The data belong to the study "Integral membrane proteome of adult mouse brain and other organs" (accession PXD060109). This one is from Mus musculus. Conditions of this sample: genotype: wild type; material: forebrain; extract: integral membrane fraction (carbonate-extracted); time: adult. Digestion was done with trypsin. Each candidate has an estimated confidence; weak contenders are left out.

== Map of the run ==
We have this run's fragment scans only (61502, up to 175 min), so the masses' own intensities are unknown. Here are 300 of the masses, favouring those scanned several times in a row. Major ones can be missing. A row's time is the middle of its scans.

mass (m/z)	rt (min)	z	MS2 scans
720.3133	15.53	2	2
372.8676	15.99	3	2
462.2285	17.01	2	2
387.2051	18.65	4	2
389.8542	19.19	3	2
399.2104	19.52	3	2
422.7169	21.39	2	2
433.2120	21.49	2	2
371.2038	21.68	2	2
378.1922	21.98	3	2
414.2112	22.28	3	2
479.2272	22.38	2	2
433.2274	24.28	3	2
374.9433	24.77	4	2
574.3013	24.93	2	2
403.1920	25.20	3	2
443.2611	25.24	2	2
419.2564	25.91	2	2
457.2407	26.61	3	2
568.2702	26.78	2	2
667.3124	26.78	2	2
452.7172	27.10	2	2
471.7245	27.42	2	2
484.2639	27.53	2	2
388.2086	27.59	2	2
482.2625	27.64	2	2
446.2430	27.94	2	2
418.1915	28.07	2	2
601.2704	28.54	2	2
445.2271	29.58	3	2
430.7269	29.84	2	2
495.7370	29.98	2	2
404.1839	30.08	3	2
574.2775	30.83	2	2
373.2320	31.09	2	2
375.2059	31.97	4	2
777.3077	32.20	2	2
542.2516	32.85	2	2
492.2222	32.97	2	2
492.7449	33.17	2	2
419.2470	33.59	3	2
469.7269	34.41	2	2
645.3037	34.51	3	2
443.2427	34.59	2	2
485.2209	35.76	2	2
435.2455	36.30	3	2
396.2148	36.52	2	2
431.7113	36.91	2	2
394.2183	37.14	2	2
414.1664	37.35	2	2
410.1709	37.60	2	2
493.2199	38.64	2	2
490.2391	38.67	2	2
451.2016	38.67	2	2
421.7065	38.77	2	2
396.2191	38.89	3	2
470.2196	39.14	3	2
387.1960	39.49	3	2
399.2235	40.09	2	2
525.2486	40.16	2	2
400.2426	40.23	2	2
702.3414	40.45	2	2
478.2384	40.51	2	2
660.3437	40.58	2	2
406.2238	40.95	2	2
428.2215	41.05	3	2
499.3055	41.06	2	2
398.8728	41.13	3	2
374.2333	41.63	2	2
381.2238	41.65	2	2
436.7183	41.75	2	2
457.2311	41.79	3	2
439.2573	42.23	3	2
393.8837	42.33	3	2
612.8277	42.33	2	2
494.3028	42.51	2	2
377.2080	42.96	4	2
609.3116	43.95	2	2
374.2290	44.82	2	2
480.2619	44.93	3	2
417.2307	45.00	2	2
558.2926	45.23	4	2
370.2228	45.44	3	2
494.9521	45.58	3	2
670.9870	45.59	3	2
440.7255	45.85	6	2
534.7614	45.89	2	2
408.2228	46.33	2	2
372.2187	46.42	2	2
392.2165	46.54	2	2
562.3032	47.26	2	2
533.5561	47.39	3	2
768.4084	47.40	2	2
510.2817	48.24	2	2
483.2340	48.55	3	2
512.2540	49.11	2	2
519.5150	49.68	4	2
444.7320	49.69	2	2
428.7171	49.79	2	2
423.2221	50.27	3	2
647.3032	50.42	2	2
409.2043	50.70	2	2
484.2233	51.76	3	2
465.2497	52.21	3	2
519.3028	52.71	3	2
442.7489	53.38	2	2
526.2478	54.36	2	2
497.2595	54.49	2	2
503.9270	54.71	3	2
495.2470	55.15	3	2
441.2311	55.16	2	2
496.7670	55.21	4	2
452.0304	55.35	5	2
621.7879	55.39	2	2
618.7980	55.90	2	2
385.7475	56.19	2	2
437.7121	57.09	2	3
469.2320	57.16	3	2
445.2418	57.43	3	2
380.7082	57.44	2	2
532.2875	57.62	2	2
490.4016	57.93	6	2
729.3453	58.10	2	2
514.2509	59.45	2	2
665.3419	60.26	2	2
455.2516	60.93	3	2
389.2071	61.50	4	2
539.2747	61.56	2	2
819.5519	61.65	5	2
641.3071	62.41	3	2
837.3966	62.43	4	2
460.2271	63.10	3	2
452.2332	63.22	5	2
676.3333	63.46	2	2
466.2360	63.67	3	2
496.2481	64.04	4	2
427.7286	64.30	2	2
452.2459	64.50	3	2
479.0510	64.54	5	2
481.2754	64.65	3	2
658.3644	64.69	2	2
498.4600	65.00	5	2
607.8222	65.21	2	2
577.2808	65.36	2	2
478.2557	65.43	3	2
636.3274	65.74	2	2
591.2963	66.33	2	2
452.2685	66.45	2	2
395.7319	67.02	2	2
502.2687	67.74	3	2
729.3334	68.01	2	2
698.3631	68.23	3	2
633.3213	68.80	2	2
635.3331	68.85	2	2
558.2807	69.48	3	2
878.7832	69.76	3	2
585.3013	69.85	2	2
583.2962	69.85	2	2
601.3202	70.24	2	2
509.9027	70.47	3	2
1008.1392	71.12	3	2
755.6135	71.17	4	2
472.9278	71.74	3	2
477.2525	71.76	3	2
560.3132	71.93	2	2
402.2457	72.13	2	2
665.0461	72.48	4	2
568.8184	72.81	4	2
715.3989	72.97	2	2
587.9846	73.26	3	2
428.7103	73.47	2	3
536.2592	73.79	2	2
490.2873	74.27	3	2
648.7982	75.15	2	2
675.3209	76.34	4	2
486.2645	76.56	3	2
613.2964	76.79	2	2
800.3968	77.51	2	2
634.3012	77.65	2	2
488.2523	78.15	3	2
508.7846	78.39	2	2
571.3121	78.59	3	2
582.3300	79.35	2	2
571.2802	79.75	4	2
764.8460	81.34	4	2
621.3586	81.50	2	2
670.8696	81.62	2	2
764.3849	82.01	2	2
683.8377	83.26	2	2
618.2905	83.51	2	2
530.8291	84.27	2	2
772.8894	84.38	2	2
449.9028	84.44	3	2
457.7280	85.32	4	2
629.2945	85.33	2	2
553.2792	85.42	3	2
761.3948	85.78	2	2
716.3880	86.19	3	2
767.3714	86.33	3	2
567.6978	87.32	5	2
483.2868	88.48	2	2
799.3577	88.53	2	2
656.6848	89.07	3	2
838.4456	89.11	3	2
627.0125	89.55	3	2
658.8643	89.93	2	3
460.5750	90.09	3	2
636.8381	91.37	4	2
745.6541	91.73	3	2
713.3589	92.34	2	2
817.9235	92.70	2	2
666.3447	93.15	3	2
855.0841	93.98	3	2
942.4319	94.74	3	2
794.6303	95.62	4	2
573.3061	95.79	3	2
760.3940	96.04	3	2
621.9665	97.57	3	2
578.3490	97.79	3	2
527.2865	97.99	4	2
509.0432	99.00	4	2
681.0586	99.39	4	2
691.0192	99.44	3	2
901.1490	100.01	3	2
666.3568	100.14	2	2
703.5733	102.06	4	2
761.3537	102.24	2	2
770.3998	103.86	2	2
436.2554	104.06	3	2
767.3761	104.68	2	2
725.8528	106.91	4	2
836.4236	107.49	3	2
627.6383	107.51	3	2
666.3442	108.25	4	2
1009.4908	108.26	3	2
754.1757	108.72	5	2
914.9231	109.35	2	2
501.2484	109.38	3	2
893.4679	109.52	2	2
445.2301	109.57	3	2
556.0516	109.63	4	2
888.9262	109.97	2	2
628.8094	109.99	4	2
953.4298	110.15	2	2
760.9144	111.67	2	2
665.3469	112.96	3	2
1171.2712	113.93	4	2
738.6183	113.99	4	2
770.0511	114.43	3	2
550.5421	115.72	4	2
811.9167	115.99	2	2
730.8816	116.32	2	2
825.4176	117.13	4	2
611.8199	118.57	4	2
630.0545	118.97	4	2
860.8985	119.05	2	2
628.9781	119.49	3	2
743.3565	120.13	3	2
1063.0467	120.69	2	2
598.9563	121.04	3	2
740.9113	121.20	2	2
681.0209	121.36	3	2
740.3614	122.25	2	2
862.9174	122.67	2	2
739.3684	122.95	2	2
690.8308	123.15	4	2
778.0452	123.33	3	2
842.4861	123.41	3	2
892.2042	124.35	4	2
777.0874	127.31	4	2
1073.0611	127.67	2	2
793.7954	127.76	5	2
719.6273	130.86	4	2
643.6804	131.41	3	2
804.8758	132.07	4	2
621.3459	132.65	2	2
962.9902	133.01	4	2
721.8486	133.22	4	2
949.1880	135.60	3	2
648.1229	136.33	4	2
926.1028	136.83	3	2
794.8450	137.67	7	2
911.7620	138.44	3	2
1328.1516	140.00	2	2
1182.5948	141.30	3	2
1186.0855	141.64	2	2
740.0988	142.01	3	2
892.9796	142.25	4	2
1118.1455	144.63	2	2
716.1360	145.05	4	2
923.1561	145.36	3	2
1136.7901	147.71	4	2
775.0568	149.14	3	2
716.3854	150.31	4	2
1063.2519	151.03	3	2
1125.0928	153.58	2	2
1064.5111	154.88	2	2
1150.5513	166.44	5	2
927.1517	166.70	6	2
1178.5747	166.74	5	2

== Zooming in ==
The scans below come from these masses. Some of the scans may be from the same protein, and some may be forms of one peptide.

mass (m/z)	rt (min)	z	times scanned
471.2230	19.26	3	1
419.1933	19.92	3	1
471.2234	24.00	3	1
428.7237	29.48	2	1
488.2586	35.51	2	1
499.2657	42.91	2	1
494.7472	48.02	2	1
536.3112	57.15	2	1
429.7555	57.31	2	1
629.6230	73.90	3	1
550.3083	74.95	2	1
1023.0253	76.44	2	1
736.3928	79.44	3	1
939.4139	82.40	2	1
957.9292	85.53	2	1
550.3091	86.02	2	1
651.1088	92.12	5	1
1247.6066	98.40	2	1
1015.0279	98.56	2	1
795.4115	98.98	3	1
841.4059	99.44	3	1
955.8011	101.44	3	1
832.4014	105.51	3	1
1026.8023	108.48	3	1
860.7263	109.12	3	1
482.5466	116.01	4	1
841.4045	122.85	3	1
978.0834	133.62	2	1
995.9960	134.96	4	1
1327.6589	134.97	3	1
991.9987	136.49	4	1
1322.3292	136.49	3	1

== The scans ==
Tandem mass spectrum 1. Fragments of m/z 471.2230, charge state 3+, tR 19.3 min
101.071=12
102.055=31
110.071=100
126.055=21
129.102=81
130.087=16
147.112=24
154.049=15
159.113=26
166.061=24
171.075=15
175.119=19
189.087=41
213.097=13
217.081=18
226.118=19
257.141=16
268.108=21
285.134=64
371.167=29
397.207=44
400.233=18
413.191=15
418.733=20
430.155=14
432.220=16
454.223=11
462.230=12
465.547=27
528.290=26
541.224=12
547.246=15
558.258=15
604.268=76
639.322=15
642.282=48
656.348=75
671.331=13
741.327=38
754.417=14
Top candidate: KGDQELHGDQT[Formyl]R
Posterior probability: 0.90
Other candidates: none close
From: Cell adhesion molecule 3 (Cadm3, Q99N28)
Interpreted peaks:
175.119 → y1
432.220 → y3
547.246 → y4
604.268 → y5
741.327 → y6
371.167 → y6++
642.282 → y11++
671.331 → b6
541.224 → b5-NH3
465.547 → parent-NH3+++
430.155 → int GDQE
101.071 → immonium Q
102.055 → immonium E
110.071 → immonium H

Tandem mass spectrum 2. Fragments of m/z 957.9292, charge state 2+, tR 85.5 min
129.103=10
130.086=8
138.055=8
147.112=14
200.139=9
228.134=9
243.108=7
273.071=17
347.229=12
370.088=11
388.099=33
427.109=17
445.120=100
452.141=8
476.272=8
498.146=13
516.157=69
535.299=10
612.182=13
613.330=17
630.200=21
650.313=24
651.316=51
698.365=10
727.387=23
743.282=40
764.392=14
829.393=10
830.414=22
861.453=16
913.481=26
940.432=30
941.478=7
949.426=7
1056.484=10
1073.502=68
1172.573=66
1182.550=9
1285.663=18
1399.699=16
Top candidate: [Formyl]-EDDGANIVC[Carbamidomethyl]SVNHESLK
Posterior probability: 0.90
Other candidates: none close
From: Cell adhesion molecule 3 (Cadm3, Q99N28)
Interpreted peaks:
147.112 → y1
347.229 → y3
476.272 → y4
613.330 → y5
913.481 → y8
1073.502 → y9
1172.573 → y10
1285.663 → y11
1399.699 → y12
273.071 → b2
388.099 → b3
445.120 → b4
516.157 → b5
630.200 → b6
743.282 → b7
129.103 → y1-H2O
130.086 → y1-NH3
1056.484 → y9-NH3
370.088 → b3-H2O
427.109 → b4-H2O
498.146 → b5-H2O
200.139 → int NI-CO
228.134 → int NI
243.108 → int GAN

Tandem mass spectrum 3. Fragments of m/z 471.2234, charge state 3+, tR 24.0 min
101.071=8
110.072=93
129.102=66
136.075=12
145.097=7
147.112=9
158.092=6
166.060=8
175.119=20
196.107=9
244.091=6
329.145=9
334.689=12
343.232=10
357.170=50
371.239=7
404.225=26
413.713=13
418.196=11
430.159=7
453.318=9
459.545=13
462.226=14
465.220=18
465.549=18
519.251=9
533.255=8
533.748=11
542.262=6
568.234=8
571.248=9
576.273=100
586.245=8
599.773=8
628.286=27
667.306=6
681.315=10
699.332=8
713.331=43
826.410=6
Top candidate: [Formyl]-KGDQELHGDQTR
Posterior probability: 0.85
Other candidates: something else, probability 0.15
From: Cell adhesion molecule 3 (Cadm3, Q99N28)
Interpreted peaks:
175.119 → y1
404.225 → y3
519.251 → y4
576.273 → y5
713.331 → y6
357.170 → y6++
826.410 → y7
413.713 → y7++
542.262 → y9++
599.773 → y10++
628.286 → y11++
329.145 → b3
586.245 → b5
699.332 → b6
158.092 → y1-NH3
533.255 → y9-H2O++
533.748 → y9-NH3++
196.107 → b2-H2O
568.234 → b5-H2O
681.315 → b6-H2O
129.102 → a1
465.220 → parent-H2O+++
465.549 → parent-NH3+++
244.091 → int DQ
430.159 → int GDQE
101.071 → immonium Q
110.072 → immonium H

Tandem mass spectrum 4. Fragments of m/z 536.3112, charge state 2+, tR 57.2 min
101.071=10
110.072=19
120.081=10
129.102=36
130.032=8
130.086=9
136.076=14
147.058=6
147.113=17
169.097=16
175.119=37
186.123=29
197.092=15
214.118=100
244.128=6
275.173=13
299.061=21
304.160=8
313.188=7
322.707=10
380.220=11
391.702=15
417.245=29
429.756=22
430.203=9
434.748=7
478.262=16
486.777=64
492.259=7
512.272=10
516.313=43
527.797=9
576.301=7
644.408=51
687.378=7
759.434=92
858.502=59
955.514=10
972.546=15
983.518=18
Top candidate: VNVDKVLER
Posterior probability: 0.99
Other candidates: none close
From: Vesicle-associated membrane protein 2 (Vamp2, P63044) (or a close relative)
Interpreted peaks:
175.119 → y1
304.160 → y2
417.245 → y3
516.313 → y4
644.408 → y5
322.707 → y5++
759.434 → y6
380.220 → y6++
858.502 → y7
429.756 → y7++
972.546 → y8
486.777 → y8++
214.118 → b2
313.188 → b3
955.514 → y8-NH3
478.262 → y8-NH3++
197.092 → b2-NH3
186.123 → a2
527.797 → parent-NH3++
244.128 → int DK

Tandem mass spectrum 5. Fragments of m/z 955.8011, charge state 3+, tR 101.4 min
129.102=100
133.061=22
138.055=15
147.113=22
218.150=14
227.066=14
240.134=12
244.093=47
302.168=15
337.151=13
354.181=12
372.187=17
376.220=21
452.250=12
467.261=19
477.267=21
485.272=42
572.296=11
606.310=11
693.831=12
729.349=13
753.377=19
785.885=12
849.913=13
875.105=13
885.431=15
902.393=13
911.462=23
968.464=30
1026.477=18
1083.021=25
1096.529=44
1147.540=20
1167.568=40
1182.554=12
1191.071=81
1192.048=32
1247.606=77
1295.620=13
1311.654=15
Top candidate: DQKLSELDDRADALQAGASQFETSAAK
Posterior probability: 0.99
Other candidates: none close
From: Vesicle-associated membrane protein 2 (Vamp2, P63044) (or a close relative)
Interpreted peaks:
147.113 → y1
218.150 → y2
376.220 → y4
477.267 → y5
606.310 → y6
753.377 → y7
968.464 → y9
1096.529 → y11
1167.568 → y12
1295.620 → y13
911.462 → y18++
1026.477 → y20++
1083.021 → y21++
1147.540 → y22++
1191.071 → y23++
1247.606 → y24++
1311.654 → y25++
244.093 → b2
372.187 → b3
485.272 → b4
572.296 → b5
693.831 → b12++
729.349 → b13++
785.885 → b14++
849.913 → b15++
885.431 → b16++
129.102 → y1-H2O
227.066 → b2-NH3
354.181 → b3-H2O
467.261 → b4-H2O
1182.554 → b10-H2O

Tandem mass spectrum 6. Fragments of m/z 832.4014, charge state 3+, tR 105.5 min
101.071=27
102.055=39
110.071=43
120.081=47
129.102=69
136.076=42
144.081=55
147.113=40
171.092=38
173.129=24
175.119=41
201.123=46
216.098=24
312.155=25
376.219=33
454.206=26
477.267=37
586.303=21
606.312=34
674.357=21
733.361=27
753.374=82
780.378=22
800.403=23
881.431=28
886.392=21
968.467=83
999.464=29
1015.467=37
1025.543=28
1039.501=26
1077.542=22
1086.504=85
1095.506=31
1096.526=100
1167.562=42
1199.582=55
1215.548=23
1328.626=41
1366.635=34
Against scan 5, the neutral mass is about 370.20 Da lighter. The peaks in common include scan 5's y1, y4, y5, y6, y7, y9, y11 and y12.
Top candidate: LSELDDRADALQ[Deamidated]AGASQFETSAAK
Posterior probability: 0.99
Other candidates: none close
From: Vesicle-associated membrane protein 2 (Vamp2, P63044) (or a close relative)
Interpreted peaks:
147.113 → y1
376.219 → y4
477.267 → y5
606.312 → y6
753.374 → y7
881.431 → y8
968.467 → y9
1039.501 → y10
1096.526 → y11
1167.562 → y12
201.123 → b2
1015.467 → b9
1086.504 → b10
1199.582 → b11
1328.626 → b12
129.102 → y1-H2O
312.155 → b3-H2O
1095.506 → b21-NH3++
173.129 → a2
216.098 → int SQ
101.071 → immonium Q
102.055 → immonium E
120.081 → immonium F

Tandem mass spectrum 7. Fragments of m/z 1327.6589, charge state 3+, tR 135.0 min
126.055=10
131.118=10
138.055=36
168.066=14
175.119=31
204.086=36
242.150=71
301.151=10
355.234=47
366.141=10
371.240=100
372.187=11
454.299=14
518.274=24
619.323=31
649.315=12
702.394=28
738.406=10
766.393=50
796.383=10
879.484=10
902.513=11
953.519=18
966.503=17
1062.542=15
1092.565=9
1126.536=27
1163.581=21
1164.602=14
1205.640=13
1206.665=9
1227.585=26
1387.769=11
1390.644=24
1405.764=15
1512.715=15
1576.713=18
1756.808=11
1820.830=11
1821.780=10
Top candidate: IQLVSSTPHELSISISNVALADEGEYTC[Carbamidomethyl]SIFTM[Oxidation]PVR
Posterior probability: 0.99
Other candidates: none close
From: Cell adhesion molecule 3 (Cadm3, Q99N28)
Interpreted peaks:
175.119 → y1
371.240 → y3
518.274 → y4
619.323 → y5
766.393 → y6
966.503 → y8
1126.536 → y9
1227.585 → y10
1390.644 → y11
1576.713 → y13
242.150 → b2
355.234 → b3
454.299 → b4
1092.565 → b10
1205.640 → b11
1405.764 → b13
953.519 → b18++
702.394 → y6-CH4SO
902.513 → y8-CH4SO
1062.542 → y9-CH4SO
1163.581 → y10-CH4SO
1512.715 → y13-CH4SO
1387.769 → b13-H2O
301.151 → int SNV
372.187 → int SNVA

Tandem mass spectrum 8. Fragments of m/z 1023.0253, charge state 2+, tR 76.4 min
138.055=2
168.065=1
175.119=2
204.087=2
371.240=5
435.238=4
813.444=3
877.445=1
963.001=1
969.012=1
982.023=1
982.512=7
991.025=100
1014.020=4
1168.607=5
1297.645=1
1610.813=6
Top candidate: RLQQTQAQVDEVVDIM[Oxidation]R
Posterior probability: 0.90
Other candidates: none close
From: Vesicle-associated membrane protein 2 (Vamp2, P63044)
Interpreted peaks:
175.119 → y1
435.238 → y3
877.445 → y7
1168.607 → b10
1297.645 → b11
1610.813 → b14
371.240 → y3-CH4SO
813.444 → y7-CH4SO
991.025 → parent-CH4SO++
1014.020 → parent-H2O++

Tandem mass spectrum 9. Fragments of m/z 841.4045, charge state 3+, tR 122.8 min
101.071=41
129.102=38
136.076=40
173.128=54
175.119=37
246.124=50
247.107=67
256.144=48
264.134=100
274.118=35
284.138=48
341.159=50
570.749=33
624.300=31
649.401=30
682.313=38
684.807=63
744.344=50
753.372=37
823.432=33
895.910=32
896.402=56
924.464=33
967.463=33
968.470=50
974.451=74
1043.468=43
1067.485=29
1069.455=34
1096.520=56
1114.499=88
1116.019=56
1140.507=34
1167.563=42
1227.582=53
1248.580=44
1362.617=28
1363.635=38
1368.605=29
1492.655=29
Top candidate: [Formyl]-LSELDDRADALQAGASQFETSAAK
Posterior probability: 0.15
Other candidates: LS[Formyl]ELDDRADALQAGASQFETSAAK, probability 0.15; something else, probability 0.70
These differ only in where the modification sits.
From: Vesicle-associated membrane protein 2 (Vamp2, P63044) (or a close relative), if the peptide is right
Interpreted peaks, assuming the first:
753.372 → y7
968.470 → y9
1096.520 → y11
1167.563 → y12
1043.468 → b9
1114.499 → b10
1227.582 → b11
129.102 → y1-H2O
101.071 → immonium Q

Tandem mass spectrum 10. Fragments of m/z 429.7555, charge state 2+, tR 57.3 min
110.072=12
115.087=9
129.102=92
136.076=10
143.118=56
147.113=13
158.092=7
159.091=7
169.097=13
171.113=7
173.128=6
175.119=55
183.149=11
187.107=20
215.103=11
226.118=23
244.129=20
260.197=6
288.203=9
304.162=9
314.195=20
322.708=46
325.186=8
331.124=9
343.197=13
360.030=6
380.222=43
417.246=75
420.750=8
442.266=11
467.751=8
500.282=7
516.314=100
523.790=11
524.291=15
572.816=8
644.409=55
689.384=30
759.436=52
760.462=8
Relative to scan 4, the neutral mass is about 213.11 Da lighter. The peaks in common include that scan's y1, y2, y3, y4, y5, y5++, y6 and y6++.
Top candidate: VDKVLER
Posterior probability: 0.99
Other candidates: none close
From: Vesicle-associated membrane protein 2 (Vamp2, P63044) (or a close relative)
Interpreted peaks:
175.119 → y1
304.162 → y2
417.246 → y3
516.314 → y4
644.409 → y5
322.708 → y5++
759.436 → y6
380.222 → y6++
215.103 → b2
343.197 → b3
442.266 → b4
158.092 → y1-NH3
314.195 → y5-NH3++
325.186 → b3-H2O
187.107 → a2
420.750 → parent-H2O++
244.129 → int DK

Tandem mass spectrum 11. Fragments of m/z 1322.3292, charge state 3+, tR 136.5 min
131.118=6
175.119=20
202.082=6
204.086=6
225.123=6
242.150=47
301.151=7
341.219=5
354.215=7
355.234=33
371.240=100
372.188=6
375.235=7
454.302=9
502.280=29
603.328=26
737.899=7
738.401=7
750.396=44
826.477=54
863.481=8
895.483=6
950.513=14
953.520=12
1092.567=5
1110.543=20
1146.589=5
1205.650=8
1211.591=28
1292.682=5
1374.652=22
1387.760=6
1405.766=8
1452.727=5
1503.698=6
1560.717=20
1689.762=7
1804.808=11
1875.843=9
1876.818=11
Relative to scan 7, the neutral mass is about 15.99 Da lighter. The peaks in common include that scan's b3, b4, b10, b11, b13, b18++, y1 and y3. Shifted by that mass: scan 7's y4 to 502.280, y5 to 603.328, y6 to 750.396, y8 to 950.513, y9 to 1110.543.
Top candidate: IQLVSSTPHELSISISNVALADEGEYTC[Carbamidomethyl]SIFTMPVR
Posterior probability: 0.99
Other candidates: none close
From: Cell adhesion molecule 3 (Cadm3, Q99N28)
Interpreted peaks:
175.119 → y1
371.240 → y3
502.280 → y4
603.328 → y5
750.396 → y6
863.481 → y7
950.513 → y8
1110.543 → y9
1211.591 → y10
1374.652 → y11
1503.698 → y12
1560.717 → y13
1689.762 → y14
242.150 → b2
355.234 → b3
454.302 → b4
1092.567 → b10
1205.650 → b11
1292.682 → b12
1405.766 → b13
953.520 → b18++
354.215 → y3-NH3
225.123 → b2-NH3
1387.760 → b13-H2O
737.899 → b14-H2O++
202.082 → int SN
301.151 → int SNV
341.219 → int QLV
372.188 → int SNVA
738.401 → b14-H2O++ M+1

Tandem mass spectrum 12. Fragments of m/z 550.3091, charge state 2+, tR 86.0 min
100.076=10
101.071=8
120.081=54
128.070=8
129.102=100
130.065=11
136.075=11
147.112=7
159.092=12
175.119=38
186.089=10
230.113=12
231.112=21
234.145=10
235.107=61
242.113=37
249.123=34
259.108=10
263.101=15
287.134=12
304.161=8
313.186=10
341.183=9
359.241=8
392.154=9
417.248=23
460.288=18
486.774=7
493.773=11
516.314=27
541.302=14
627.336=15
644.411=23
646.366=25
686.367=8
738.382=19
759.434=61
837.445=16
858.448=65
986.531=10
Against scan 4, this peptide measures about 28.00 Da heavier. Shared peaks include that scan's y1, y2, y3, y4, y5, y6 and y8++. Moved by the same mass: that scan's b2 to 242.113, b3 to 341.183.
Top candidate: [Formyl]-VNVDKVLER
Posterior probability: 0.90
Other candidates: none close
From: Vesicle-associated membrane protein 2 (Vamp2, P63044) (or a close relative)
Interpreted peaks:
175.119 → y1
304.161 → y2
417.248 → y3
516.314 → y4
644.411 → y5
759.434 → y6
486.774 → y8++
128.070 → b1
242.113 → b2
341.183 → b3
287.134 → y2-NH3
100.076 → a1
313.186 → a3
541.302 → parent-H2O++

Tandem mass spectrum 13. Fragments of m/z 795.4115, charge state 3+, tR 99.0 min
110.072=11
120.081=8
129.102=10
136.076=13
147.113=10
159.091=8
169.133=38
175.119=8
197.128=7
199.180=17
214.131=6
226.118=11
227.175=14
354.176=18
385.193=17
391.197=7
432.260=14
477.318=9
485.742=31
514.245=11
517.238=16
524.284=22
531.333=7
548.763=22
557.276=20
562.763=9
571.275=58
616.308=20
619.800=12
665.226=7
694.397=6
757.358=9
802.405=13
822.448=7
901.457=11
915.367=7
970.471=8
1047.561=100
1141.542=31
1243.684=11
Top candidate: LLLHC[Trioxidation]EGRGNPVPQQYVWVK
Posterior probability: 0.85
Other candidates: something else, probability 0.15
From: Cell adhesion molecule 3 (Cadm3, Q99N28)
Interpreted peaks:
147.113 → y1
432.260 → y3
531.333 → y4
694.397 → y5
822.448 → y6
1047.561 → y8
524.284 → y8++
1243.684 → y10
227.175 → b2
477.318 → b4
757.358 → b6
970.471 → b8
485.742 → b8++
1141.542 → b10
571.275 → b10++
619.800 → b11++
129.102 → y1-H2O
562.763 → b10-NH3++
199.180 → a2
169.133 → int PV-CO
197.128 → int PV
214.131 → int GR
226.118 → int PQ
354.176 → int PQQ
385.193 → int GRGN
391.197 → int QYV
517.238 → int PQQY
616.308 → int PQQYV
110.072 → immonium H
136.076 → immonium Y
159.091 → immonium W

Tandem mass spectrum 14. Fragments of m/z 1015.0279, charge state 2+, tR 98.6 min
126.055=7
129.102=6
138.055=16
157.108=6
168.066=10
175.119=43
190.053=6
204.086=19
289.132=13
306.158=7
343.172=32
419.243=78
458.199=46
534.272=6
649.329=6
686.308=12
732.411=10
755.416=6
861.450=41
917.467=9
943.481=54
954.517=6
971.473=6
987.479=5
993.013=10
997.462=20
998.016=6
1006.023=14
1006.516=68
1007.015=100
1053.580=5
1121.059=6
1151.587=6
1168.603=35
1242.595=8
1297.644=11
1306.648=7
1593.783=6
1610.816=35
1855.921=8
Against scan 8, the neutral mass is about 15.99 Da lighter. The peaks in common include scan 8's b10, b11, b14 and y1. Shifted by that mass: scan 8's y3 to 419.243, y7 to 861.450.
Top candidate: RLQQTQAQVDEVVDIMR
Posterior probability: 0.99
Other candidates: none close
From: Vesicle-associated membrane protein 2 (Vamp2, P63044)
Interpreted peaks:
175.119 → y1
306.158 → y2
419.243 → y3
534.272 → y4
732.411 → y6
861.450 → y7
755.416 → b6
954.517 → b8
1053.580 → b9
1168.603 → b10
1297.644 → b11
649.329 → b11++
1610.816 → b14
157.108 → y1-H2O
289.132 → y2-NH3
1855.921 → y16-NH3
1151.587 → b10-NH3
1593.783 → b14-NH3
1006.023 → parent-H2O++
1006.516 → parent-NH3++
1007.015 → parent-NH3++ M+1

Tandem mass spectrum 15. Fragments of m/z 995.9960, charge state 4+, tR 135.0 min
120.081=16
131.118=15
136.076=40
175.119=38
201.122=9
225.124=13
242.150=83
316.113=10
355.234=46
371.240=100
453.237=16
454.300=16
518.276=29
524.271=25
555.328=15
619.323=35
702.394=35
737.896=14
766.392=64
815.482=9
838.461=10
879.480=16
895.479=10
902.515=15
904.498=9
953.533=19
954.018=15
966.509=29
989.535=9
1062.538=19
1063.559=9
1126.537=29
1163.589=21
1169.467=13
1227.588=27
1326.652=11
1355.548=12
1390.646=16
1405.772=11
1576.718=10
The same neutral mass as scan 7, at another charge and at about the same time. Shared peaks include that scan's y4, y5, y6, y8, y9, y10, y11 and y13.
Top candidate: IQLVSSTPHELSISISNVALADEGEYTC[Carbamidomethyl]SIFTM[Oxidation]PVR
Posterior probability: 0.90
Other candidates: none close
From: Cell adhesion molecule 3 (Cadm3, Q99N28)
Interpreted peaks:
175.119 → y1
371.240 → y3
518.276 → y4
619.323 → y5
766.392 → y6
879.480 → y7
966.509 → y8
1126.537 → y9
1227.588 → y10
1390.646 → y11
1576.718 → y13
242.150 → b2
355.234 → b3
454.300 → b4
1405.772 → b13
555.328 → y5-CH4SO
702.394 → y6-CH4SO
815.482 → y7-CH4SO
902.515 → y8-CH4SO
1062.538 → y9-CH4SO
1163.589 → y10-CH4SO
1326.652 → y11-CH4SO
225.124 → b2-NH3
737.896 → b14-H2O++
895.479 → b17-NH3++
201.122 → int LS
316.113 → int ADE
120.081 → immonium F
136.076 → immonium Y

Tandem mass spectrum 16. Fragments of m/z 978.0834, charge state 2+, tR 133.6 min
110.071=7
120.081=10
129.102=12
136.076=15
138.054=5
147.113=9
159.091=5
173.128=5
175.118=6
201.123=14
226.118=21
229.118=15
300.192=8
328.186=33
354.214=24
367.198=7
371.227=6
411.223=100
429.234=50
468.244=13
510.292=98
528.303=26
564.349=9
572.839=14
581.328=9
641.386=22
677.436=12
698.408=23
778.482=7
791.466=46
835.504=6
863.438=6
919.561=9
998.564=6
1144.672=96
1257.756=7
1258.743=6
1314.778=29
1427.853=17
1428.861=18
Top candidate: [Formyl]-SLVTVLGIPQKPIITGYK
Posterior probability: 0.90
Other candidates: none close
From: Cell adhesion molecule 3 (Cadm3, Q99N28)
Interpreted peaks:
147.113 → y1
367.198 → y3
468.244 → y4
581.328 → y5
791.466 → y7
919.561 → y8
1144.672 → y10
572.839 → y10++
1257.756 → y11
1314.778 → y12
1427.853 → y13
229.118 → b2
328.186 → b3
429.234 → b4
528.303 → b5
641.386 → b6
698.408 → b7
129.102 → y1-H2O
411.223 → b4-H2O
510.292 → b5-H2O
201.123 → a2
300.192 → a3
226.118 → int PQ
354.214 → int PQK
371.227 → int TVLG
564.349 → int PQKPI
677.436 → int PQKPII
136.076 → immonium Y
1428.861 → y13 M+1

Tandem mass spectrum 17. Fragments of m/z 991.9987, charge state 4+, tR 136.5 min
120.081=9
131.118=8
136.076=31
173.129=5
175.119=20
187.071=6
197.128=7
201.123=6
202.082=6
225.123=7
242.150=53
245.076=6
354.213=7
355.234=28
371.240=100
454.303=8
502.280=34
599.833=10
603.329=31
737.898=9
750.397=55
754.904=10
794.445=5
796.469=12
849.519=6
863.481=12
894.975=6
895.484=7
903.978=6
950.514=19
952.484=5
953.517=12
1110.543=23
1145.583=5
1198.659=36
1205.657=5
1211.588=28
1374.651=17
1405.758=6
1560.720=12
Same neutral mass as scan 11, at another charge and at about the same time. Recurring here: scan 11's y5, y6, y7, y8, y9, y10, y11 and y13.
Top candidate: IQLVSSTPHELSISISNVALADEGEYTC[Carbamidomethyl]SIFTMPVR
Posterior probability: 0.99
Other candidates: none close
From: Cell adhesion molecule 3 (Cadm3, Q99N28)
Interpreted peaks:
175.119 → y1
371.240 → y3
502.280 → y4
603.329 → y5
750.397 → y6
863.481 → y7
950.514 → y8
1110.543 → y9
1211.588 → y10
1374.651 → y11
1560.720 → y13
242.150 → b2
355.234 → b3
454.303 → b4
1205.657 → b11
1405.758 → b13
903.978 → b17++
953.517 → b18++
354.213 → y3-NH3
225.123 → b2-NH3
737.898 → b14-H2O++
794.445 → b15-H2O++
894.975 → b17-H2O++
173.129 → int LS-CO
187.071 → int AD
197.128 → int PV
201.123 → int LS
202.082 → int SN
245.076 → int DE
120.081 → immonium F
136.076 → immonium Y
895.484 → b17-H2O++ M+1

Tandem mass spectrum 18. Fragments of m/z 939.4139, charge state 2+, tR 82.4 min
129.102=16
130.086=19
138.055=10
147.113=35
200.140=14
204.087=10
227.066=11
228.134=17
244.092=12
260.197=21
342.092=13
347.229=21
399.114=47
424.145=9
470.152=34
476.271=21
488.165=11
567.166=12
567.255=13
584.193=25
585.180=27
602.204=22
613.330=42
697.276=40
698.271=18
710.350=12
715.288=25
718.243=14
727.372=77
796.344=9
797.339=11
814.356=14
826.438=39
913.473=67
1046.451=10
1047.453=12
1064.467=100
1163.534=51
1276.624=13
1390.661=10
Relative to scan 2, the neutral mass is about 37.03 Da lighter. Shared peaks include scan 2's y1, y3, y4, y5 and y8.
Top candidate: EDDGANIVC[Trioxidation]SVNHESLK
Posterior probability: 0.90
Other candidates: none close
From: Cell adhesion molecule 3 (Cadm3, Q99N28)
Interpreted peaks:
147.113 → y1
260.197 → y2
347.229 → y3
476.271 → y4
613.330 → y5
727.372 → y6
826.438 → y7
913.473 → y8
1064.467 → y9
1163.534 → y10
1276.624 → y11
1390.661 → y12
488.165 → b5
602.204 → b6
715.288 → b7
814.356 → b8
129.102 → y1-H2O
130.086 → y1-NH3
710.350 → y6-NH3
1046.451 → y9-H2O
227.066 → b2-H2O
342.092 → b3-H2O
399.114 → b4-H2O
470.152 → b5-H2O
584.193 → b6-H2O
585.180 → b6-NH3
697.276 → b7-H2O
796.344 → b8-H2O
200.140 → int NI-CO
228.134 → int NI
244.092 → int DGA
1047.453 → y9-H2O M+1

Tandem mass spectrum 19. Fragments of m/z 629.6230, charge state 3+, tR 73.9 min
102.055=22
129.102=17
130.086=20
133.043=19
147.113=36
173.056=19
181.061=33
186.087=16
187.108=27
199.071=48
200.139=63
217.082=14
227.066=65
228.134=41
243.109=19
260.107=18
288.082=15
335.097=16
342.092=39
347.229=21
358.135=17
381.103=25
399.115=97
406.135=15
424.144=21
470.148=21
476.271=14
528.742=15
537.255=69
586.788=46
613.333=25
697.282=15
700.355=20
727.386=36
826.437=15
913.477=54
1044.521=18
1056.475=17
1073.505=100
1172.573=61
Compared with scan 18, the neutral mass is about 9.03 Da heavier. Recurring here: that scan's y1, y3, y4, y5, y7 and y8. Moved by the same mass: scan 18's y9 to 1073.505, y10 to 1172.573.
Top candidate: EDDGANIVC[Carbamidomethyl]SVNHESLK
Posterior probability: 0.99
Other candidates: none close
From: Cell adhesion molecule 3 (Cadm3, Q99N28)
Interpreted peaks:
147.113 → y1
347.229 → y3
476.271 → y4
613.333 → y5
826.437 → y7
913.477 → y8
1073.505 → y9
537.255 → y9++
1172.573 → y10
586.788 → y10++
700.355 → y12++
129.102 → y1-H2O
130.086 → y1-NH3
1056.475 → y9-NH3
528.742 → y9-NH3++
227.066 → b2-H2O
342.092 → b3-H2O
399.115 → b4-H2O
470.148 → b5-H2O
697.282 → b7-H2O
102.055 → a1
217.082 → a2
173.056 → int DG
186.087 → int AN
187.108 → int SV
200.139 → int NI-CO
228.134 → int NI
243.109 → int GAN
260.107 → int VC[Carbamidomethyl]
288.082 → int DDG
358.135 → int DGAN
133.043 → immonium C(cam)

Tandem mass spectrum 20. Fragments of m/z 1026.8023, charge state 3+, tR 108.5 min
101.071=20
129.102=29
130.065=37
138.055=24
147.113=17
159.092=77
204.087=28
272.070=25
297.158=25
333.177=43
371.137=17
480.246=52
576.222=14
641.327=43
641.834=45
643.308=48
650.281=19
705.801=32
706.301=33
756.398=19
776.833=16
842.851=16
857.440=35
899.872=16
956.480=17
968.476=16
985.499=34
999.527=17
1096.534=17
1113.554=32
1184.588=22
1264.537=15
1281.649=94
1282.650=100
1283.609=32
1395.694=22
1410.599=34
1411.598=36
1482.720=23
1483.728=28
Top candidate: C[Carbamidomethyl]Q[Ammonia-loss]VKDHEDSSLQWSNPAQQTLYFGEK
Posterior probability: 0.55
Other candidates: C[Carbamidomethyl]QVKDHEDSSLQ[Ammonia-loss]WSNPAQQTLYFGEK, probability 0.15; something else, probability 0.30
These differ only in where the modification sits.
From: Cell adhesion molecule 3 (Cadm3, Q99N28), if the peptide is right
Interpreted peaks, assuming the first:
147.113 → y1
333.177 → y3
480.246 → y4
643.308 → y5
756.398 → y6
857.440 → y7
985.499 → y8
1113.554 → y9
1184.588 → y10
1281.649 → y11
641.327 → y11++
1395.694 → y12
1482.720 → y13
272.070 → b2
371.137 → b3
1410.599 → b12
705.801 → b12++
129.102 → y1-H2O
968.476 → y8-NH3
1096.534 → y9-NH3
576.222 → b10-H2O++
1264.537 → b11-H2O
297.158 → int PAQ
101.071 → immonium Q
159.092 → immonium W
641.834 → y11++ M+1
706.301 → b12++ M+1
1282.650 → y11 M+1
1411.598 → b12 M+1
1483.728 → y13 M+1

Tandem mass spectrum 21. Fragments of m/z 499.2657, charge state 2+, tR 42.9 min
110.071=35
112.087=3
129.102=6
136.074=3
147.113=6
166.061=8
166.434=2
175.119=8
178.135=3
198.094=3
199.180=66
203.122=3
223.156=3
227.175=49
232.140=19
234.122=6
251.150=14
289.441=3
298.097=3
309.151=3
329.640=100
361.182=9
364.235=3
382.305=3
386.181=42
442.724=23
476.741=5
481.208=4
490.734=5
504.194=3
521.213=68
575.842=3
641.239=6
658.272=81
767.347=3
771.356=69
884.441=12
Top candidate: LLLHC[Carbamidomethyl]EGR
Posterior probability: 0.99
Other candidates: none close
From: Cell adhesion molecule 3 (Cadm3, Q99N28)
Interpreted peaks:
175.119 → y1
232.140 → y2
361.182 → y3
521.213 → y4
658.272 → y5
329.640 → y5++
771.356 → y6
386.181 → y6++
884.441 → y7
442.724 → y7++
227.175 → b2
641.239 → y5-NH3
199.180 → a2
223.156 → int LH-CO
251.150 → int LH
298.097 → int HC[Carbamidomethyl]
364.235 → int LLH
110.071 → immonium H
112.087 → immonium R-NH3

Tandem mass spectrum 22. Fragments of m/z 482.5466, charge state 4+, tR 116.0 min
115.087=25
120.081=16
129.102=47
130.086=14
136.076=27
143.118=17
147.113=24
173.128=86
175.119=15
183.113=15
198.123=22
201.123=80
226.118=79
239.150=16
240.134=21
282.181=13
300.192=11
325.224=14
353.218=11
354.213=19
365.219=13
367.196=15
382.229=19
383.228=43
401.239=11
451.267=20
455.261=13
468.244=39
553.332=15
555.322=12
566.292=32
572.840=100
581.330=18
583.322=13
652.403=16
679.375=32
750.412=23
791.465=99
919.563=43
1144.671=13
Against scan 16, this peptide measures about 27.99 Da lighter. Shared peaks include scan 16's y1, y3, y4, y5, y7, y8, y10 and y10++. Moved by the same mass: scan 16's b2 to 201.123, b3 to 300.192, b4 to 401.239.
Top candidate: SLVTVLGIPQKPIITGYK
Posterior probability: 0.99
Other candidates: none close
From: Cell adhesion molecule 3 (Cadm3, Q99N28)
Interpreted peaks:
147.113 → y1
367.196 → y3
468.244 → y4
581.330 → y5
791.465 → y7
919.563 → y8
1144.671 → y10
572.840 → y10++
382.229 → y10+++
201.123 → b2
300.192 → b3
401.239 → b4
129.102 → y1-H2O
130.086 → y1-NH3
183.113 → b2-H2O
282.181 → b3-H2O
383.228 → b4-H2O
652.403 → b7-H2O
173.128 → a2
198.123 → int PQ-CO
226.118 → int PQ
354.213 → int PQK
451.267 → int PQKP
136.076 → immonium Y

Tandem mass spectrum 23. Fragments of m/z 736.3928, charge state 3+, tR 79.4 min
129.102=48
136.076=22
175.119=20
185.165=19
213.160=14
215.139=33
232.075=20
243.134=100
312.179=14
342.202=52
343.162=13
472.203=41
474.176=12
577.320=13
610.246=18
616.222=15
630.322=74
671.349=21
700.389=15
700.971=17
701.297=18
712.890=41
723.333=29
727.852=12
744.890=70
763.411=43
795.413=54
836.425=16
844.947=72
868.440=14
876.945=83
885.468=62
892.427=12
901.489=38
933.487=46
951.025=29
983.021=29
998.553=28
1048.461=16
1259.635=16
Top candidate: IEVLYTPTAM[Oxidation]IRPEPAHPR
Posterior probability: 0.90
Other candidates: none close
From: Cell adhesion molecule 3 (Cadm3, Q99N28)
Interpreted peaks:
175.119 → y1
577.320 → y5
744.890 → y13++
795.413 → y14++
876.945 → y15++
933.487 → y16++
983.021 → y17++
243.134 → b2
342.202 → b3
712.890 → y13-CH4SO++
763.411 → y14-CH4SO++
844.947 → y15-CH4SO++
901.489 → y16-CH4SO++
951.025 → y17-CH4SO++
215.139 → a2
185.165 → int VL-CO
213.160 → int VL
136.076 → immonium Y
Probably mixed in: AC[Carbamidomethyl]NQLGQFLQHR, 2+, precursor 736.36. Ions: b2 232.075, y2 312.179, b4 474.176, y5 700.389, y7 885.468, y8 998.553

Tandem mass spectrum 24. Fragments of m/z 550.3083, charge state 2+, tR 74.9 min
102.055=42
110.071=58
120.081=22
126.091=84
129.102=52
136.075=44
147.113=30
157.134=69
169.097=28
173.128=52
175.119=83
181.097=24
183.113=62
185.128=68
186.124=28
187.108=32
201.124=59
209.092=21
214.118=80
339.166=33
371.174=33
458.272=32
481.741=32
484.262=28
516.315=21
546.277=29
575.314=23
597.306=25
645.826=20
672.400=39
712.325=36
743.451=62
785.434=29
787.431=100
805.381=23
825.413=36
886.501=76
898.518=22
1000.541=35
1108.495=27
Relative to scan 4, this peptide measures about 27.99 Da heavier. The peaks in common include that scan's b2, y1 and y4. Moved by the same mass: that scan's y5 to 672.400, y6 to 787.431, y7 to 886.501, y8 to 1000.541.
Top candidate: VNVDK[Formyl]VLER
Posterior probability: 0.90
Other candidates: none close
From: Vesicle-associated membrane protein 2 (Vamp2, P63044) (or a close relative)
Interpreted peaks:
175.119 → y1
516.315 → y4
672.400 → y5
787.431 → y6
886.501 → y7
1000.541 → y8
214.118 → b2
186.124 → a2
102.055 → immonium E

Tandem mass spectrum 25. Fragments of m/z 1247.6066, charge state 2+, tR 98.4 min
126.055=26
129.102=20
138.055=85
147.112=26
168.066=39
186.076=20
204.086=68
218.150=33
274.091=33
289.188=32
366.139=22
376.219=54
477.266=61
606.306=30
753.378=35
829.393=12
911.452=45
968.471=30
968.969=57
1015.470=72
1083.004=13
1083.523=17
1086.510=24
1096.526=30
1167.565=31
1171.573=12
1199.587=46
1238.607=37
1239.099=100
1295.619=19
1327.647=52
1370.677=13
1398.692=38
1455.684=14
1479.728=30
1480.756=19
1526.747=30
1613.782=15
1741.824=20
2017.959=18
Compared with scan 6, this peptide measures about 0.98 Da lighter. The peaks in common include that scan's y1, y4, y5, y6, y7, y9, y11 and y12. Shifted by that mass: that scan's b12 to 1327.647.
Top candidate: LSELDDRADALQAGASQFETSAAK
Posterior probability: 0.99
Other candidates: none close
From: Vesicle-associated membrane protein 2 (Vamp2, P63044) (or a close relative)
Interpreted peaks:
147.112 → y1
218.150 → y2
289.188 → y3
376.219 → y4
477.266 → y5
606.306 → y6
753.378 → y7
968.471 → y9
1096.526 → y11
1167.565 → y12
1295.619 → y13
1479.728 → y15
911.452 → y18++
968.969 → y19++
829.393 → b7
1015.470 → b9
1086.510 → b10
1199.587 → b11
1327.647 → b12
1398.692 → b13
1455.684 → b14
1526.747 → b15
1613.782 → b16
1741.824 → b17
2017.959 → b19
129.102 → y1-H2O
1238.607 → parent-H2O++
1239.099 → parent-NH3++

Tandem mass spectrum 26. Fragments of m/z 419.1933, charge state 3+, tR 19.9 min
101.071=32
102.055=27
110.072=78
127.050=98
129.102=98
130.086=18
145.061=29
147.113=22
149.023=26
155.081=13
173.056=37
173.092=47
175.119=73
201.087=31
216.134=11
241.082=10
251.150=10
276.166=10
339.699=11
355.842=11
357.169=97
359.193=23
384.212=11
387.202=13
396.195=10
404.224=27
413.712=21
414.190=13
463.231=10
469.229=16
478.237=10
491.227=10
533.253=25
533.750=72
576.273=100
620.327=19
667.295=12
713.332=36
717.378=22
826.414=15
Against scan 3, this peptide measures about 156.09 Da lighter. Recurring here: that scan's y1, y3, y5, y6, y6++, y7 and y7++. Moved by the same mass: that scan's b3 to 173.056 (b2 here).
Top candidate: GDQELHGDQTR
Posterior probability: 0.99
Other candidates: none close
From: Cell adhesion molecule 3 (Cadm3, Q99N28)
Interpreted peaks:
175.119 → y1
276.166 → y2
404.224 → y3
576.273 → y5
713.332 → y6
357.169 → y6++
826.414 → y7
413.712 → y7++
478.237 → y8++
173.056 → b2
387.202 → y3-NH3
469.229 → y8-H2O++
533.253 → y9-H2O++
533.750 → y9-NH3++
145.061 → a2
251.150 → int LH
101.071 → immonium Q
102.055 → immonium E
110.072 → immonium H

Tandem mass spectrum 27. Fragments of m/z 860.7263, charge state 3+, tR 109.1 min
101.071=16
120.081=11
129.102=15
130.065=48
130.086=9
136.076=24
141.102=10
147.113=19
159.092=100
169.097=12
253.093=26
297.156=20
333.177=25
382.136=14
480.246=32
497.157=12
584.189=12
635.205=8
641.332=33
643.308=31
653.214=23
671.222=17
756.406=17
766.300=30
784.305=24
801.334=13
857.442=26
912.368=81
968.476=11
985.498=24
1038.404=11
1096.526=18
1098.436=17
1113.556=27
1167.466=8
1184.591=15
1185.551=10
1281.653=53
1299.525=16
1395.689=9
Top candidate: DHEDSSLQWSNPAQQTLYFGEK
Posterior probability: 0.99
Other candidates: none close
From: Cell adhesion molecule 3 (Cadm3, Q99N28)
Interpreted peaks:
147.113 → y1
333.177 → y3
480.246 → y4
643.308 → y5
857.442 → y7
985.498 → y8
1113.556 → y9
1184.591 → y10
1281.653 → y11
641.332 → y11++
1395.689 → y12
253.093 → b2
382.136 → b3
497.157 → b4
584.189 → b5
671.222 → b6
784.305 → b7
912.368 → b8
1098.436 → b9
1299.525 → b11
129.102 → y1-H2O
130.086 → y1-NH3
968.476 → y8-NH3
1096.526 → y9-NH3
653.214 → b6-H2O
766.300 → b7-H2O
1167.466 → b10-H2O
141.102 → int PA-CO
169.097 → int PA
297.156 → int PAQ
101.071 → immonium Q
120.081 → immonium F
136.076 → immonium Y
159.092 → immonium W

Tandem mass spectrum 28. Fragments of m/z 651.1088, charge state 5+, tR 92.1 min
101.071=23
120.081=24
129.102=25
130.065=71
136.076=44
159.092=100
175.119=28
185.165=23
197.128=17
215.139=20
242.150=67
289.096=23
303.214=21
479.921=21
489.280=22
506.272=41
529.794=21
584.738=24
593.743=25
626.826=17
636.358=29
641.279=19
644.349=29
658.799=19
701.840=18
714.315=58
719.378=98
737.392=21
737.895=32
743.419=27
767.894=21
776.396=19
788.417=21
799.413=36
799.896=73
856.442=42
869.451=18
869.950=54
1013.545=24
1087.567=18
Top candidate: C[Carbamidomethyl]QVKDHEDSSLQWSNPAQQTLYFGEKR
Posterior probability: 0.90
Other candidates: none close
From: Cell adhesion molecule 3 (Cadm3, Q99N28)
Interpreted peaks:
175.119 → y1
303.214 → y2
489.280 → y4
799.413 → y6
1013.545 → y8
719.378 → y12++
479.921 → y12+++
776.396 → y13++
289.096 → b2
593.743 → b10++
714.315 → b12++
626.826 → y10-NH3++
767.894 → y13-NH3++
584.738 → b10-H2O++
641.279 → b11-H2O++
197.128 → int TL-H2O
215.139 → int TL
242.150 → int LQ
101.071 → immonium Q
120.081 → immonium F
136.076 → immonium Y
159.092 → immonium W

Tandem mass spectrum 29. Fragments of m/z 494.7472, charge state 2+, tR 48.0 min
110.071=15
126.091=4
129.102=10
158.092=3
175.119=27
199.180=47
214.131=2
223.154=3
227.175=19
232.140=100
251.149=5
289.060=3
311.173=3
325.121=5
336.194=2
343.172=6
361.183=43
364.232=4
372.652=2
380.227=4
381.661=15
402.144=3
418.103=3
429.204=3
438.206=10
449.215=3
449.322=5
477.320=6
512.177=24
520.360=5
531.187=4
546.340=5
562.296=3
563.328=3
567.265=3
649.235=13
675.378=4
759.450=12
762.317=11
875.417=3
Relative to scan 21, the neutral mass is about 9.04 Da lighter. Recurring here: that scan's b2, y1, y2 and y3. Moved by the same mass, divided by the ion's charge: scan 21's y4 to 512.177, y5 to 649.235, y5++ to 325.121, y6 to 762.317, y6++ to 381.661.
Top candidate: LLLHC[Trioxidation]EGR
Posterior probability: 0.90
Other candidates: none close
From: Cell adhesion molecule 3 (Cadm3, Q99N28)
Interpreted peaks:
175.119 → y1
232.140 → y2
361.183 → y3
512.177 → y4
649.235 → y5
325.121 → y5++
762.317 → y6
381.661 → y6++
438.206 → y7++
227.175 → b2
477.320 → b4
158.092 → y1-NH3
214.131 → y2-H2O
343.172 → y3-H2O
429.204 → y7-H2O++
199.180 → a2
449.322 → a4
223.154 → int LH-CO
251.149 → int LH
289.060 → int HC[Trioxidation]
364.232 → int LLH
402.144 → int LHC[Trioxidation]
418.103 → int HC[Trioxidation]E
531.187 → int LHC[Trioxidation]E
110.071 → immonium H

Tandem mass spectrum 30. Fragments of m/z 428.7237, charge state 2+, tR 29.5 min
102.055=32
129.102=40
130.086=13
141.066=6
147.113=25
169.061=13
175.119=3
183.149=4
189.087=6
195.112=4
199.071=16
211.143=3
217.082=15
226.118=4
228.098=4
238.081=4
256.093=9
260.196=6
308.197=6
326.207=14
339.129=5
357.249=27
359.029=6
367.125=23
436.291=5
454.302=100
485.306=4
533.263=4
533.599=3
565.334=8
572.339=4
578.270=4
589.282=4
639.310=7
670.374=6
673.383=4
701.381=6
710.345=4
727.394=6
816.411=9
Top candidate: EGSEPPLK
Posterior probability: 0.99
Other candidates: none close
From: Cell adhesion molecule 3 (Cadm3, Q99N28)
Interpreted peaks:
147.113 → y1
260.196 → y2
357.249 → y3
454.302 → y4
670.374 → y6
727.394 → y7
129.102 → y1-H2O
130.086 → y1-NH3
436.291 → y4-H2O
565.334 → y5-H2O
169.061 → b2-H2O
256.093 → b3-H2O
102.055 → a1
183.149 → int PL-CO
189.087 → int SE-CO
195.112 → int PP
199.071 → int SE-H2O
211.143 → int PL
217.082 → int SE
308.197 → int PPL

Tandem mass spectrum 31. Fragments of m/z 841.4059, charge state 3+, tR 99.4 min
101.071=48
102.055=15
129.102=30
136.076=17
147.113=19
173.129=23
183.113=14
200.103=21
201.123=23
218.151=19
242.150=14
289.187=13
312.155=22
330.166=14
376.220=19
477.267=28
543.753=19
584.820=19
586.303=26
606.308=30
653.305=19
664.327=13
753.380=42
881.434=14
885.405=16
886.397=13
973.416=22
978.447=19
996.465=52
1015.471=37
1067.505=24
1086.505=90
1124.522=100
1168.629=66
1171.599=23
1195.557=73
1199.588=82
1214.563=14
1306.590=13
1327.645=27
Compared with scan 25, this peptide measures about 28.00 Da heavier. Shared peaks include that scan's b12, y1, y2, y3, y4, y5, y6 and y7. Shifted by that mass: scan 25's y9 to 996.465, y11 to 1124.522, y12 to 1195.557.
Top candidate: LSELDDRADALQAGAS[Formyl]QFETSAAK
Posterior probability: 0.90
Other candidates: none close
From: Vesicle-associated membrane protein 2 (Vamp2, P63044) (or a close relative)
Interpreted peaks:
147.113 → y1
218.151 → y2
289.187 → y3
376.220 → y4
477.267 → y5
606.308 → y6
753.380 → y7
881.434 → y8
996.465 → y9
1067.505 → y10
1124.522 → y11
1195.557 → y12
201.123 → b2
330.166 → b3
1015.471 → b9
1086.505 → b10
543.753 → b10++
1199.588 → b11
1327.645 → b12
664.327 → b12++
129.102 → y1-H2O
978.447 → y9-H2O
1306.590 → y13-NH3
653.305 → y13-H2O++
183.113 → b2-H2O
312.155 → b3-H2O
173.129 → a2
1171.599 → a11
200.103 → int QA
242.150 → int LQ
101.071 → immonium Q
102.055 → immonium E

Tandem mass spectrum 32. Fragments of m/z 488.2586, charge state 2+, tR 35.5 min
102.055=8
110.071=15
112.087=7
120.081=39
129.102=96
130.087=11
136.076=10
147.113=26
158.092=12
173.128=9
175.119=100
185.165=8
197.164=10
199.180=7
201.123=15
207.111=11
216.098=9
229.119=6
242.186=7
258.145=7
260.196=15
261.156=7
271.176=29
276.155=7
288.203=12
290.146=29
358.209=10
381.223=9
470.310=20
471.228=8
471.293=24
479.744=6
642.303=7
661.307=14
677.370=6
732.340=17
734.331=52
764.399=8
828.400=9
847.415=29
Top candidate: KLSELDDR
Posterior probability: 0.98
Other candidates: none close
From: Vesicle-associated membrane protein 2 (Vamp2, P63044) (or a close relative)
Interpreted peaks:
175.119 → y1
290.146 → y2
734.331 → y6
847.415 → y7
242.186 → b2
158.092 → y1-NH3
479.744 → parent-NH3++
102.055 → immonium E
112.087 → immonium R-NH3

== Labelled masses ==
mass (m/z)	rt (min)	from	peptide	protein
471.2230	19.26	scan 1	KGDQELHGDQT[Formyl]R	Cadm3
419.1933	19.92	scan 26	GDQELHGDQTR	Cadm3
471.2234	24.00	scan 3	[Formyl]-KGDQELHGDQTR	Cadm3
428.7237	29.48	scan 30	EGSEPPLK	Cadm3
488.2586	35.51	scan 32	KLSELDDR	Vamp2 (or a close relative)
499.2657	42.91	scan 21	LLLHC[Carbamidomethyl]EGR	Cadm3
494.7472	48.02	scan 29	LLLHC[Trioxidation]EGR	Cadm3
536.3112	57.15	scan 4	VNVDKVLER	Vamp2 (or a close relative)
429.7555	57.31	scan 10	VDKVLER	Vamp2 (or a close relative)
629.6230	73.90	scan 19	EDDGANIVC[Carbamidomethyl]SVNHESLK	Cadm3
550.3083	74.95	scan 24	VNVDK[Formyl]VLER	Vamp2 (or a close relative)
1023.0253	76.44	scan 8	RLQQTQAQVDEVVDIM[Oxidation]R	Vamp2
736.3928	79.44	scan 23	IEVLYTPTAM[Oxidation]IRPEPAHPR	Cadm3
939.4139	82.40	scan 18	EDDGANIVC[Trioxidation]SVNHESLK	Cadm3
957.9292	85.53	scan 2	[Formyl]-EDDGANIVC[Carbamidomethyl]SVNHESLK	Cadm3
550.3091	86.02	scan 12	[Formyl]-VNVDKVLER	Vamp2 (or a close relative)
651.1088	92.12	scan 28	C[Carbamidomethyl]QVKDHEDSSLQWSNPAQQTLYFGEKR	Cadm3
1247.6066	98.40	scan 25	LSELDDRADALQAGASQFETSAAK	Vamp2 (or a close relative)
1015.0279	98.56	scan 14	RLQQTQAQVDEVVDIMR	Vamp2
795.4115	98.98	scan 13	LLLHC[Trioxidation]EGRGNPVPQQYVWVK	Cadm3
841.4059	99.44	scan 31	LSELDDRADALQAGAS[Formyl]QFETSAAK	Vamp2 (or a close relative)
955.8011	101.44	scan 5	DQKLSELDDRADALQAGASQFETSAAK	Vamp2 (or a close relative)
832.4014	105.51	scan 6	LSELDDRADALQ[Deamidated]AGASQFETSAAK	Vamp2 (or a close relative)
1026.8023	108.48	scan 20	C[Carbamidomethyl]Q[Ammonia-loss]VKDHEDSSLQWSNPAQQTLYFGEK (uncertain)	Cadm3, if the peptide is right
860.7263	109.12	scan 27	DHEDSSLQWSNPAQQTLYFGEK	Cadm3
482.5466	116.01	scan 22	SLVTVLGIPQKPIITGYK	Cadm3
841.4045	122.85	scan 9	[Formyl]-LSELDDRADALQAGASQFETSAAK (only a guess)	Vamp2 (or a close relative), if the peptide is right
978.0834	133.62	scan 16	[Formyl]-SLVTVLGIPQKPIITGYK	Cadm3
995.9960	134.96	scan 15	IQLVSSTPHELSISISNVALADEGEYTC[Carbamidomethyl]SIFTM[Oxidation]PVR	Cadm3
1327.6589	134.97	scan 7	IQLVSSTPHELSISISNVALADEGEYTC[Carbamidomethyl]SIFTM[Oxidation]PVR	Cadm3
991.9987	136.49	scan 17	IQLVSSTPHELSISISNVALADEGEYTC[Carbamidomethyl]SIFTMPVR	Cadm3
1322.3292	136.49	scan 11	IQLVSSTPHELSISISNVALADEGEYTC[Carbamidomethyl]SIFTMPVR	Cadm3

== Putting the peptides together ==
- Scans 1, 2, 3, 7, 11, 13, 15, 16, 17, 18, 19, 21, 22, 23, 26, 27, 28, 29 and 30: 11 peptides of Cell adhesion molecule 3 (Cadm3, Q99N28). These scans cover residues 48-74, 81-116, 120-137, 165-176, 199-215, 225-243 and 248-275 of its 396 residues. Scan 20 may belong here too.
- Scans 4, 5, 6, 8, 10, 12, 14, 24, 25, 31 and 32: 6 peptides of Vesicle-associated membrane protein 2 (Vamp2, P63044). These scans cover residues 31-83 of its 116 residues. 5 of the peptides could also come from a close relative. Scan 9 may belong here too.